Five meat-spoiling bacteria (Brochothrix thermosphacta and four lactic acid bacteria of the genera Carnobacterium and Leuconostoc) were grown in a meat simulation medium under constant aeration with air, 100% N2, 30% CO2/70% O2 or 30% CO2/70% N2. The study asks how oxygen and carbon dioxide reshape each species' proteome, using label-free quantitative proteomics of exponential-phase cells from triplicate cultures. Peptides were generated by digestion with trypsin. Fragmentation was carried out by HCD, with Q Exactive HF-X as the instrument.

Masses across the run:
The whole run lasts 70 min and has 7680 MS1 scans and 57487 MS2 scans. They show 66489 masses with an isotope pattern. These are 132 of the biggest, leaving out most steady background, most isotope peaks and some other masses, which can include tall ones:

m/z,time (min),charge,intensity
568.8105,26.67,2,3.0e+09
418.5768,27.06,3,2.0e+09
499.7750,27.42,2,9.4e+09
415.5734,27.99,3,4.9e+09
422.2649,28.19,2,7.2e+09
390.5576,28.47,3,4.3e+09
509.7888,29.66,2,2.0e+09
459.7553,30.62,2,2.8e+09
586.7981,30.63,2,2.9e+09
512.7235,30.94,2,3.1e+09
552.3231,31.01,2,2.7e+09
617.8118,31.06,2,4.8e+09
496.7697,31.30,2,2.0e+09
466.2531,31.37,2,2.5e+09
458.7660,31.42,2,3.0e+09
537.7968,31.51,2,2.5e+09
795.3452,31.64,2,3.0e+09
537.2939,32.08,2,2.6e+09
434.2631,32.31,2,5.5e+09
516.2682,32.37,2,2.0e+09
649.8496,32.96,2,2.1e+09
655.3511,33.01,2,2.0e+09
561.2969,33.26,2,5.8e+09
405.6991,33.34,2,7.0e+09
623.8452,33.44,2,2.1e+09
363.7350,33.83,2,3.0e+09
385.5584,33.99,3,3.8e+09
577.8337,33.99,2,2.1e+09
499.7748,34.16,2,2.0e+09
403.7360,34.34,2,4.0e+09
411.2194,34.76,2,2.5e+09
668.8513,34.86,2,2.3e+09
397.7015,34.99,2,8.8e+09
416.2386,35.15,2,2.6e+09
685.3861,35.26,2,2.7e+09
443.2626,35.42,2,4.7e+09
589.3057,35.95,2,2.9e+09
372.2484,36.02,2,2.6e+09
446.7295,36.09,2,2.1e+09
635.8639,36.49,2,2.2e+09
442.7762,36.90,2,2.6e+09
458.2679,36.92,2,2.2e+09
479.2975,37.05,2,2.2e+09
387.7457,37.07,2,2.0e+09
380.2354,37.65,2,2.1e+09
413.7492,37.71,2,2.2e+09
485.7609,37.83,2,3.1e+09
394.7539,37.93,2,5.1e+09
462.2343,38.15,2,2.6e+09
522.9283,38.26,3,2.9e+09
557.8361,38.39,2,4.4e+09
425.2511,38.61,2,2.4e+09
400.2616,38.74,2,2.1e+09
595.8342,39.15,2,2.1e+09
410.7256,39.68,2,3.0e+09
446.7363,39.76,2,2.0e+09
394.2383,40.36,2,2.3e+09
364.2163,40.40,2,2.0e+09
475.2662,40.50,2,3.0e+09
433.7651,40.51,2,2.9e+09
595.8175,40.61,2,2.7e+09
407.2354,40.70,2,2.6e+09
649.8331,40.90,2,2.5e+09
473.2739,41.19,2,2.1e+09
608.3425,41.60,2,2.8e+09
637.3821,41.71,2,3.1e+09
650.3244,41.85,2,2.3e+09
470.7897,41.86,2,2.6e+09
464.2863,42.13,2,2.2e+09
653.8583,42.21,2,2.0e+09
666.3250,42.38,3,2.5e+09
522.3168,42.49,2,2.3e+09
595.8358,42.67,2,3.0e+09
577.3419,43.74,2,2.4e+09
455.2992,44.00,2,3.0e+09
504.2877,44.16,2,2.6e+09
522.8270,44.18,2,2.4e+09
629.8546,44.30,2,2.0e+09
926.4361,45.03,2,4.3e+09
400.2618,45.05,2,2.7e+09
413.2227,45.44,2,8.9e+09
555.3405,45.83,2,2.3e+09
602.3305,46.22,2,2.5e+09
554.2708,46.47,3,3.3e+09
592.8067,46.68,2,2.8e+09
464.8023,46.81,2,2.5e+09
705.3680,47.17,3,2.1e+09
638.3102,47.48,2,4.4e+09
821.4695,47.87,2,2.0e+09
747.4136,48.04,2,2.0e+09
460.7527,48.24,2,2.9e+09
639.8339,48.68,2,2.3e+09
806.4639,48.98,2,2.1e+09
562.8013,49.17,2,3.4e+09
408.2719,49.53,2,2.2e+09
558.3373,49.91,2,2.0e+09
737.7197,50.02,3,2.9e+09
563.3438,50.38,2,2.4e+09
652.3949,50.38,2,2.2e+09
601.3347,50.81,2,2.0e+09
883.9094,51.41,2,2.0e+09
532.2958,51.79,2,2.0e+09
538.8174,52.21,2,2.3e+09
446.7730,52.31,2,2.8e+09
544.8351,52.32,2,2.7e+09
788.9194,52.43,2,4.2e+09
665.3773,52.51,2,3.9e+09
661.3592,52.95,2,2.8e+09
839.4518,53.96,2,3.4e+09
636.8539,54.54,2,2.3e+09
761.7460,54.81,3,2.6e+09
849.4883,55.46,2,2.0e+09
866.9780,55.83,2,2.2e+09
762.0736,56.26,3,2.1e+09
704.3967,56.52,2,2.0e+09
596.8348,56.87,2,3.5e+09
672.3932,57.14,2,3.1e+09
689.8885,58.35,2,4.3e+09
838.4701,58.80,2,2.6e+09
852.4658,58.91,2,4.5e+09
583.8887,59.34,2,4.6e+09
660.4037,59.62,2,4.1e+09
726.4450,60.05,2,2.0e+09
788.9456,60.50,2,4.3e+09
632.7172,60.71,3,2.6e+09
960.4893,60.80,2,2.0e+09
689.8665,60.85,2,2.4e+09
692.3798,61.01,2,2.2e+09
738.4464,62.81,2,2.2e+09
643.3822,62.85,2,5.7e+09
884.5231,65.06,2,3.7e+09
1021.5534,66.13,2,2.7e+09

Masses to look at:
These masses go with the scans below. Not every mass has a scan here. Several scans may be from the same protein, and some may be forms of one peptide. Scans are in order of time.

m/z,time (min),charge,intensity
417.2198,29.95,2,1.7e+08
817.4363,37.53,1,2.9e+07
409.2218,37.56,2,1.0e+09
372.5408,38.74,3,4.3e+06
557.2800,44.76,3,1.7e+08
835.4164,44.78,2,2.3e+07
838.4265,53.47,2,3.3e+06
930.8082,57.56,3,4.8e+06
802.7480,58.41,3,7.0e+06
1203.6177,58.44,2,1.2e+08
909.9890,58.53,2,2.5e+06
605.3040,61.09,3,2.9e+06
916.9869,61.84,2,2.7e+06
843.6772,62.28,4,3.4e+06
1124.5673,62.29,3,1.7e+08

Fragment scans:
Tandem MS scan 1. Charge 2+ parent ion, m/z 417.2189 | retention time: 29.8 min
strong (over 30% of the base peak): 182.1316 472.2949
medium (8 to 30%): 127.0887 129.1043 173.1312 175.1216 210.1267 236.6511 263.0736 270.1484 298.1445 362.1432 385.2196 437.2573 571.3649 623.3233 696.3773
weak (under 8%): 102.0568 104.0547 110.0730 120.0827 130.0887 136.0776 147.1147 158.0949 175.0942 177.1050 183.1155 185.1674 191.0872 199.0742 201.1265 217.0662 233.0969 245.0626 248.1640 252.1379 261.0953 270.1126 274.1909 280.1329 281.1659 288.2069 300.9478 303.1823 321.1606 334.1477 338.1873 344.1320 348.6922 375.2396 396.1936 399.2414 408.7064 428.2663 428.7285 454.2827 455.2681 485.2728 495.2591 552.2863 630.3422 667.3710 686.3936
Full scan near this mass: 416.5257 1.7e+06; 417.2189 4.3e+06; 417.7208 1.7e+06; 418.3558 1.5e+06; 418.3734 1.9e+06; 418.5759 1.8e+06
Assignments: y1 +R 175.1216, y2 +V 274.1909, y3 +T 375.2396, y4 +P 472.2949, y4++ 236.6511, y5 +V 571.3649, y6 +D 686.3936, b2 +M(ox)D 263.0736, b3 +V 362.1432, y1-NH3 158.0949, y4-H2O 454.2827, y4-NH3 455.2681, b2-CH4SO 199.0742, b2-H2O 245.0626, b3-CH4SO 298.1445, b3-H2O 344.1320, a3 334.1477, parent-CH4SO++ 385.2196, parent-NH3++ 408.7064, TV-CO internal 173.1312, TV-H2O internal 183.1155, TV internal 201.1265, imm M 104.0547
Possible sequences:
  M(ox)DVPTVR (prob. 0.99)

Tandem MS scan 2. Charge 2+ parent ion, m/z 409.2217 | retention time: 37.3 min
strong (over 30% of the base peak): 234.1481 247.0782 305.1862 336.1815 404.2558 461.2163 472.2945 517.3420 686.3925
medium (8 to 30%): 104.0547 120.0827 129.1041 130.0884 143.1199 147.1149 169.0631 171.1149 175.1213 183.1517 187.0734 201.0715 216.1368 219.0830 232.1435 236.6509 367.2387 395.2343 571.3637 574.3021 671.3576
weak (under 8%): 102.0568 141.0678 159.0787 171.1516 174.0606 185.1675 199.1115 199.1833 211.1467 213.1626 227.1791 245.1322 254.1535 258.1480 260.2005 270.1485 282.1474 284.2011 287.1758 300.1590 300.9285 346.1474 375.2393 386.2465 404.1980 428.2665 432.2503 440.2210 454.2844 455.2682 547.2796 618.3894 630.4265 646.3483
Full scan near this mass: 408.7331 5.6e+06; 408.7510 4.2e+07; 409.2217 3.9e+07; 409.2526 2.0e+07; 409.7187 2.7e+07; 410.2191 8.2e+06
Relative to scan 1, the neutral mass is about 15.99 Da lighter. Recurring here: that scan's y1, y3, y4, y4++, y5 and y6. Moved by the same mass: scan 1's b2 to 247.0782, b3 to 346.1474.
Assignments: y1 +R 175.1213, y3 +TV 375.2393, y4 +P 472.2945, y4++ 236.6509, y5 +V 571.3637, y6 +D 686.3925, b2 +MD 247.0782, b3 +V 346.1474, y4-H2O 454.2844, y4-NH3 455.2682, a2 219.0830, imm M 104.0547
Possible sequences:
  MDVPTVR (prob. 0.99)
Probably mixed in: EGLLVASK [z=2] - y1 147.1149, b2 187.0734, y2 234.1481, b3 300.1590, y3 305.1862, y4 404.2558, y5 517.3420, y6 630.4265

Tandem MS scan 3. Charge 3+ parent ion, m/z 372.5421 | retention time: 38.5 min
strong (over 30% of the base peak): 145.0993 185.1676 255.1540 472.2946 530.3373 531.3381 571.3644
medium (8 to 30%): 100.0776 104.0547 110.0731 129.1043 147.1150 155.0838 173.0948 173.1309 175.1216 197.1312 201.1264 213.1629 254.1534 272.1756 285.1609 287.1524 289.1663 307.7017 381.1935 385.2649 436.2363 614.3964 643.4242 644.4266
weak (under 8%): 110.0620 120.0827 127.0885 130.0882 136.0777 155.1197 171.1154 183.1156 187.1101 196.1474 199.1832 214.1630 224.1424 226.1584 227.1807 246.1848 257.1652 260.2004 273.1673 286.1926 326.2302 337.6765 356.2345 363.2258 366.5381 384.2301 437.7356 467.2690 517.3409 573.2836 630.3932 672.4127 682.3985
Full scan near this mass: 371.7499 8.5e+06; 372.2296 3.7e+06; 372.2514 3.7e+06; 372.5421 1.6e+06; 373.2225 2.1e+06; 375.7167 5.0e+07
Assignments: y1 +R 175.1216, y3 +GG 289.1663, y4 +F 436.2363, y5++ +H 287.1524, y6++ +T 337.6765, y7++ +S 381.1935, y8++ +L 437.7356, b2-H2O 224.1424, parent-H2O+++ 366.5381, imm H 110.0731, imm F 120.0827
Possible sequences:
  QLLSTHFGGR (prob. 0.90)

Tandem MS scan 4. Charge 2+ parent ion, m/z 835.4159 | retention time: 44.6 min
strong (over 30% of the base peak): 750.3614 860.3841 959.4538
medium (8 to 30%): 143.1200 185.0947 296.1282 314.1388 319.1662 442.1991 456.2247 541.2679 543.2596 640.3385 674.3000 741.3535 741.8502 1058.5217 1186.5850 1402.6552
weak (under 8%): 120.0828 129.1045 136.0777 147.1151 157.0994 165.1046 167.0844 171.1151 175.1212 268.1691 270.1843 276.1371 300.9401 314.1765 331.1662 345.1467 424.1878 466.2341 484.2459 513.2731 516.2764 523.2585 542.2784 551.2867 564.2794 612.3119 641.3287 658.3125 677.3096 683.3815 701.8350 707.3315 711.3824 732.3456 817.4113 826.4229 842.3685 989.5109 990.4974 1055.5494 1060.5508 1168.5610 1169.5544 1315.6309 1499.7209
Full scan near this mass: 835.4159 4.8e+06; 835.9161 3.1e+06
Assignments: y1 +K 147.1151, y3 +GD 319.1662, y4 +H 456.2247, y5 +S 543.2596, y6 +M 674.3000, y7 +W 860.3841, y8 +V 959.4538, y9 +V 1058.5217, y10 +Q 1186.5850, y11 +E 1315.6309, y11++ 658.3125, y12 +S 1402.6552, y12++ 701.8350, y13 +P 1499.7209, y13++ 750.3614, b2 +GL 171.1151, b3 +P 268.1691, b5 +SE 484.2459, b6 +Q 612.3119, b7 +V 711.3824, y1-H2O 129.1045, y7-H2O 842.3685, y10-H2O 1168.5610, y10-NH3 1169.5544, y13-H2O++ 741.3535, y13-NH3++ 741.8502, b5-H2O 466.2341, a2 143.1200, a7 683.3815, PS-CO internal 157.0994, PS-H2O internal 167.0844, PS internal 185.0947, PSE-H2O internal 296.1282, PSE internal 314.1388, SEQ internal 345.1467, PSEQ internal 442.1991, PSEQV internal 541.2679, PSEQVV internal 640.3385
Possible sequences:
  GLPSEQVVWMSHGDK (prob. 0.99)

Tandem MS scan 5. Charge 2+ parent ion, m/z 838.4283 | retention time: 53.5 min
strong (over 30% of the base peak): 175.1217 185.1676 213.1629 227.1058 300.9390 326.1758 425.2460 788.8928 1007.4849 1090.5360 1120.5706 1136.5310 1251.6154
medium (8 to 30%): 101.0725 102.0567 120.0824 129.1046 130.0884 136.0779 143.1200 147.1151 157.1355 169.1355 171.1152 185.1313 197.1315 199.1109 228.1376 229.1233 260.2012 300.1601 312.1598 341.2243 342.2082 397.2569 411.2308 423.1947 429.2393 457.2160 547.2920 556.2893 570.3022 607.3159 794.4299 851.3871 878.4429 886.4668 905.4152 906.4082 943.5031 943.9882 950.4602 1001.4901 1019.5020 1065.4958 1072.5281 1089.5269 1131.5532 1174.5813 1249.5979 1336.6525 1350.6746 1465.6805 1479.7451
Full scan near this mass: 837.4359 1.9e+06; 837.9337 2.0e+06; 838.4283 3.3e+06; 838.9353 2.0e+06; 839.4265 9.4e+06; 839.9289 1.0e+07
Assignments: y1 +K 147.1151, y2 +L 260.2012, y7 878.4429, y8 +E 1007.4849, y9 +I 1120.5706, y10 +M 1251.6154, y11 +V 1350.6746, y13++ +PE 788.8928, b2 +VP 197.1315, b3 +E 326.1758, b4 +V 425.2460, b5 +M 556.2893, y1-H2O 129.1046, y1-NH3 130.0884, a2 169.1355, PEVM internal 457.2160, PEVMI internal 570.3022, imm Q 101.0725, imm E 102.0567
Possible sequences:
  VPEVMIEQETEMLK (prob. 0.99)

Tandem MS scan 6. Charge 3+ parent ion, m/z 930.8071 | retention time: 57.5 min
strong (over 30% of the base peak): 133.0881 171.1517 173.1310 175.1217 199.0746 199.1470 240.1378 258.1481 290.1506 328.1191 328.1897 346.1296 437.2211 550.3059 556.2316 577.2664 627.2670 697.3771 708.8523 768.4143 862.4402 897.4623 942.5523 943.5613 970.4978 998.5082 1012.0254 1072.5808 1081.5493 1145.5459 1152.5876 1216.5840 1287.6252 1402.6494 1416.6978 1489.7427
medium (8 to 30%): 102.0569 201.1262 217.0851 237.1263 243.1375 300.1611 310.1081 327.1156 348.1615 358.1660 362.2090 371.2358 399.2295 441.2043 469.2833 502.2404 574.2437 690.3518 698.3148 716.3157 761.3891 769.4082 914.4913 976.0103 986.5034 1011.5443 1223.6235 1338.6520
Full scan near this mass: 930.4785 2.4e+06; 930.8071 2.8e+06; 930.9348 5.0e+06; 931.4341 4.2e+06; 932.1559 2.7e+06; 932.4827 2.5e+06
Assignments: y1 +R 175.1217, y5 577.2664, y6 +I 690.3518, y7 +A 761.3891, y8 +T 862.4402, y10 +PI 1072.5808, y13 +PSC(cam) 1416.6978, y13++ 708.8523, b2 +VV 199.1470, b3 +E 328.1897, b4 +A 399.2295, y25-NH3++ 1287.6252, a2 171.1517, a4 371.2358, APA internal 240.1378, VEA internal 300.1611, PAGFE internal 502.2404, imm E 102.0569
Possible sequences:
  VVEAPAGFEITATSPSC(cam)PITAIADESR selected as M+1 (prob. 0.90)

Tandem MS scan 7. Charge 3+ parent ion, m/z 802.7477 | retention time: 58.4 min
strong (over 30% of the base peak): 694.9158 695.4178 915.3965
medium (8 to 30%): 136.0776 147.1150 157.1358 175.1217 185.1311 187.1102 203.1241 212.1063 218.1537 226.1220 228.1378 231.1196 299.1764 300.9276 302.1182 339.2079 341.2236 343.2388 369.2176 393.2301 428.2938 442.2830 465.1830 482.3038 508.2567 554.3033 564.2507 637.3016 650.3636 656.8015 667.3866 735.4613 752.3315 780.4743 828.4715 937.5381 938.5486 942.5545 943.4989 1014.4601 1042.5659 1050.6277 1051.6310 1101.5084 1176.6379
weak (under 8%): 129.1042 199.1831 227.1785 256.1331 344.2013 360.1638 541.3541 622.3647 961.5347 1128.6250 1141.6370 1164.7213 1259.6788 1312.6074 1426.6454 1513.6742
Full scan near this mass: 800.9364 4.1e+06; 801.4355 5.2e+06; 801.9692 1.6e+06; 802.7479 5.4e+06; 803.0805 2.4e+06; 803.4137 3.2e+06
Assignments: y1 +R 175.1217, y3 +AF 393.2301, y4 +D 508.2567, y5 +E 637.3016, y6 +D 752.3315, y7 +Y 915.3965, y8 +V 1014.4601, y9 +S 1101.5084, y11 +PN 1312.6074, y11++ 656.8015, y13 +GG 1426.6454, y14 +S 1513.6742, b2 +AL 185.1311, b3 +N 299.1764, b6 +PTG 554.3033, b7 +I 667.3866, b8 +I 780.4743, b7-NH3 650.3636, a2 157.1358, GGP internal 212.1063, PTG internal 256.1331, PTGI internal 369.2176, PTGII internal 482.3038, imm Y 136.0776
Possible sequences:
  ALNPTGIILSGGPNSVYDEDAFR (prob. 0.99)
Probably mixed in: DWYVVDATDVPLGR [z=2] - b2 302.1182, y4 442.2830, b3 465.1830, y5 541.3541, b4 564.2507, y8 828.4715, y9 943.4989, y10 1042.5659, y11 1141.6370

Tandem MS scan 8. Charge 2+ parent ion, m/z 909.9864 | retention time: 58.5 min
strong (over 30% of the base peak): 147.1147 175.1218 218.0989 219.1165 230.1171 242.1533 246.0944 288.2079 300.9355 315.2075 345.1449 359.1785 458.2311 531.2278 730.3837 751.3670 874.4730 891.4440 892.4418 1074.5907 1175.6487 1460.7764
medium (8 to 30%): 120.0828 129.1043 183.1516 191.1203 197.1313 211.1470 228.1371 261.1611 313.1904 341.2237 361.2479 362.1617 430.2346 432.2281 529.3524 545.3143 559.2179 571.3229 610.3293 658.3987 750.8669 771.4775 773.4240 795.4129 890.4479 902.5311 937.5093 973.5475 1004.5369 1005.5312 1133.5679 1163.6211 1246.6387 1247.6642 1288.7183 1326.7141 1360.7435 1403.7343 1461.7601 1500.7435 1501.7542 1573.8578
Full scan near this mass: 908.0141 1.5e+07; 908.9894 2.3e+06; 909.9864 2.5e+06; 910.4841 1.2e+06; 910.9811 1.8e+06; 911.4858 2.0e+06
Assignments: y1 +R 175.1218, y2 +I 288.2079, y4 +LQ 529.3524, y6 +ED 773.4240, y7 +T 874.4730, y8 +V 973.5475, y9 +T 1074.5907, y10 +T 1175.6487, y11 +L 1288.7183, y12 +D 1403.7343, y13 +G 1460.7764, y14 +L 1573.8578, b2 +(carb)-MA 246.0944, b3 +L 359.1785, b5 +GD 531.2278, a2 218.0989, ALG internal 242.1533
Possible sequences:
  (carb)-MALGDLTTVTEDLQIR (prob. 0.85)
  anything else (prob. 0.15)

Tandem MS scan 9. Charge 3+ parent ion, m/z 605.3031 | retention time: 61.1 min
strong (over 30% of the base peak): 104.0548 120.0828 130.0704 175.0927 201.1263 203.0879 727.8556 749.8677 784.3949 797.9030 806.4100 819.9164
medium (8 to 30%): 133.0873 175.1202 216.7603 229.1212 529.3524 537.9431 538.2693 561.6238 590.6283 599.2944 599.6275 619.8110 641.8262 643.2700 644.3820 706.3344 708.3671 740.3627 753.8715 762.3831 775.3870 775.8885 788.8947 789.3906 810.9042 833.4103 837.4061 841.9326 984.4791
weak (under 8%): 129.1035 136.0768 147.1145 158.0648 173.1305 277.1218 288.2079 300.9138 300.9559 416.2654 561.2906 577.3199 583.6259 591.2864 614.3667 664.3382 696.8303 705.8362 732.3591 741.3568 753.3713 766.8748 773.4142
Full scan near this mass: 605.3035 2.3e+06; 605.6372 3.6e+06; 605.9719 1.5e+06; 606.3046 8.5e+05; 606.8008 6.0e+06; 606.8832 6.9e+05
Against scan 8, this peptide measures about 5.07 Da lighter. The peaks in common include scan 8's y1, y2 and y4.
Assignments: y1 +R 175.1202, y2 +I 288.2079, y3 +Q 416.2654, y4 +L 529.3524, y5 +D 644.3820, y13++ 749.8677, y14++ +L 806.4100, y14+++ 537.9431, y15++ +A 841.9326, y15+++ 561.6238, b2 +MA 203.0879, y13-NH3++ 741.3568, y14-NH3++ 797.9030, y15-NH3++ 833.4103, a2 175.0927, parent-H2O+++ 599.2944, parent-NH3+++ 599.6275, TV-CO internal 173.1305, TV internal 201.1263, DL internal 229.1212, imm M 104.0548
Possible sequences:
  MALGDLTTVTEDLQIR with a calcium ion in place of two protons (+37.947 Da); the site is not settled (prob. 0.90)

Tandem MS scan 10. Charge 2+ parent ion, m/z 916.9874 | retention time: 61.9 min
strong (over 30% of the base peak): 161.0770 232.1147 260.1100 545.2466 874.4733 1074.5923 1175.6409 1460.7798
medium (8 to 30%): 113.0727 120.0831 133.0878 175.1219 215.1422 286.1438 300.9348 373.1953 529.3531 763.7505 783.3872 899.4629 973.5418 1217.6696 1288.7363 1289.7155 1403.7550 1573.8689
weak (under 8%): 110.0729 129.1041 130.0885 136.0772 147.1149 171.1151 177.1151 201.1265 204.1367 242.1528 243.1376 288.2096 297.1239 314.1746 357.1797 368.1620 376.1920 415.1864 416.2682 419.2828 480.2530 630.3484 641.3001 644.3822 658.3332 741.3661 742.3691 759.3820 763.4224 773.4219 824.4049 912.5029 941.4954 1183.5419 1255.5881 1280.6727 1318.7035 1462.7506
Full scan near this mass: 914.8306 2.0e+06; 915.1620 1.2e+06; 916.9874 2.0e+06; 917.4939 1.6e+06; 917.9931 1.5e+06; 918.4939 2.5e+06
Against scan 8, the neutral mass is about 14.00 Da heavier. The peaks in common include that scan's y7, y8, y9, y10, y11, y12, y13 and y14.
Assignments: y1 +R 175.1219, y2 +I 288.2096, y3 +Q 416.2682, y4 +L 529.3531, y5 +D 644.3822, y6 +E 773.4219, y7 +T 874.4733, y8 +V 973.5418, y9 +T 1074.5923, y10 +T 1175.6409, y11 +L 1288.7363, y12 +D 1403.7550, y13 +G 1460.7798, y14 +L 1573.8689, b2 +(cam)-MA 260.1100, b3 +L 373.1953, b5 +GD 545.2466, b6 +L 658.3332, b7 +T 759.3820, b7-H2O 741.3661, b9-H2O 941.4954, a1 161.0770, a2 232.1147, LG internal 171.1151, TV internal 201.1265, LT internal 215.1422, LQ internal 242.1528, LGD internal 286.1438, DLQ internal 357.1797
Possible sequences:
  (cam)-MALGDLTTVTEDLQIR (prob. 0.70)
  anything else (prob. 0.30)

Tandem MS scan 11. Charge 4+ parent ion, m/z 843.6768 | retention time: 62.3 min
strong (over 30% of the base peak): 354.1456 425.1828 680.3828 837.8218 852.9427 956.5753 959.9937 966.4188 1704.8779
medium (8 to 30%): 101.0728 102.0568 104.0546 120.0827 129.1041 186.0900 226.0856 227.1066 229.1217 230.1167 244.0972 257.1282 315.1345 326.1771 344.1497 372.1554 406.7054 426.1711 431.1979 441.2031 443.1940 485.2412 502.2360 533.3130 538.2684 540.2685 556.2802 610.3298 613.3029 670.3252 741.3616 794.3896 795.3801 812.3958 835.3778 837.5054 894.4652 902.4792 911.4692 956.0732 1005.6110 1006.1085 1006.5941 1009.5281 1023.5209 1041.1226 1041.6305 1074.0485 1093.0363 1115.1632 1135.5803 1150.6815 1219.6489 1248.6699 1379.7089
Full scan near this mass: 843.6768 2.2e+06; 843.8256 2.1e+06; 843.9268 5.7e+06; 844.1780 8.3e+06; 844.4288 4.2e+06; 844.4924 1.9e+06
Assignments: y9 1135.5803, y10 +I 1248.6699, y11 +M 1379.7089, y14 +PEV 1704.8779, y14++ 852.9427, y15++ +V 902.4792, y16++ +D 959.9937, y17++ +V 1009.5281, y18++ +E 1074.0485, b2 +EN 244.0972, b3 +Q 372.1554, b4 +A 443.1940, b5 +L 556.2802, b6 +G 613.3029, b7 +Q 741.3616, b8 +A 812.3958, b9 +V 911.4692, y1-H2O 129.1041, b2-H2O 226.0856, b3-H2O 354.1456, b4-H2O 425.1828, b4-NH3 426.1711, b5-H2O 538.2684, b8-H2O 794.3896, b8-NH3 795.3801, a1 102.0568, GQ internal 186.0900, PE internal 227.1066, VE internal 229.1217, GQA internal 257.1282, ENA internal 315.1345, VPE internal 326.1771, EVD internal 344.1497, DVPE internal 441.2031, MIEQ internal 502.2360, imm Q 101.0728, imm M 104.0546
Possible sequences:
  ENQALGQAVENAEVDVPEVMIEQETEMLKK (prob. 0.99)

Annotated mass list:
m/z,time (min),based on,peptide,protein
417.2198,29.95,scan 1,M(ox)DVPTVR,tig
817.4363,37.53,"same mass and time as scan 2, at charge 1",MDVPTVR,tig
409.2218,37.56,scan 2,MDVPTVR,tig
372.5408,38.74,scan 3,QLLSTHFGGR,guaA
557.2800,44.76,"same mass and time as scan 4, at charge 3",GLPSEQVVWMSHGDK,guaA
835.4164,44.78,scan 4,GLPSEQVVWMSHGDK,guaA
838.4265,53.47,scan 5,VPEVMIEQETEMLK,tig
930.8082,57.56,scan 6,VVEAPAGFEITATSPSC(cam)PITAIADESR selected as M+1,guaA
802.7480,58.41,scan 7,ALNPTGIILSGGPNSVYDEDAFR,guaA
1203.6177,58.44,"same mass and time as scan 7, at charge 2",ALNPTGIILSGGPNSVYDEDAFR,guaA
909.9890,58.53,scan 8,(carb)-MALGDLTTVTEDLQIR,tig
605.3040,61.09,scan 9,"MALGDLTTVTEDLQIR and a calcium ion in place of two protons (+37.947 Da), position not fixed by the fragments",tig
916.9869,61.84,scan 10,(cam)-MALGDLTTVTEDLQIR (uncertain),"tig, if the peptide is right"
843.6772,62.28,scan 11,ENQALGQAVENAEVDVPEVMIEQETEMLKK,tig
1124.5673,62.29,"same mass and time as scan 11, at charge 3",ENQALGQAVENAEVDVPEVMIEQETEMLKK,tig

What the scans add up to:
- Scans 1, 2, 5, 8, 9 and 11: 4 peptides of Trigger factor (tig, A0A1D2L5E3). These scans cover residues 288-317 and 391-413 of its 426 residues. Scan 10 may belong here too.
- Scans 3, 4, 6 and 7: 4 peptides of GMP synthase [glutamine-hydrolyzing] (guaA, A0A1D2LS55). These scans cover residues 45-67, 87-96 and 121-162 of its 511 residues.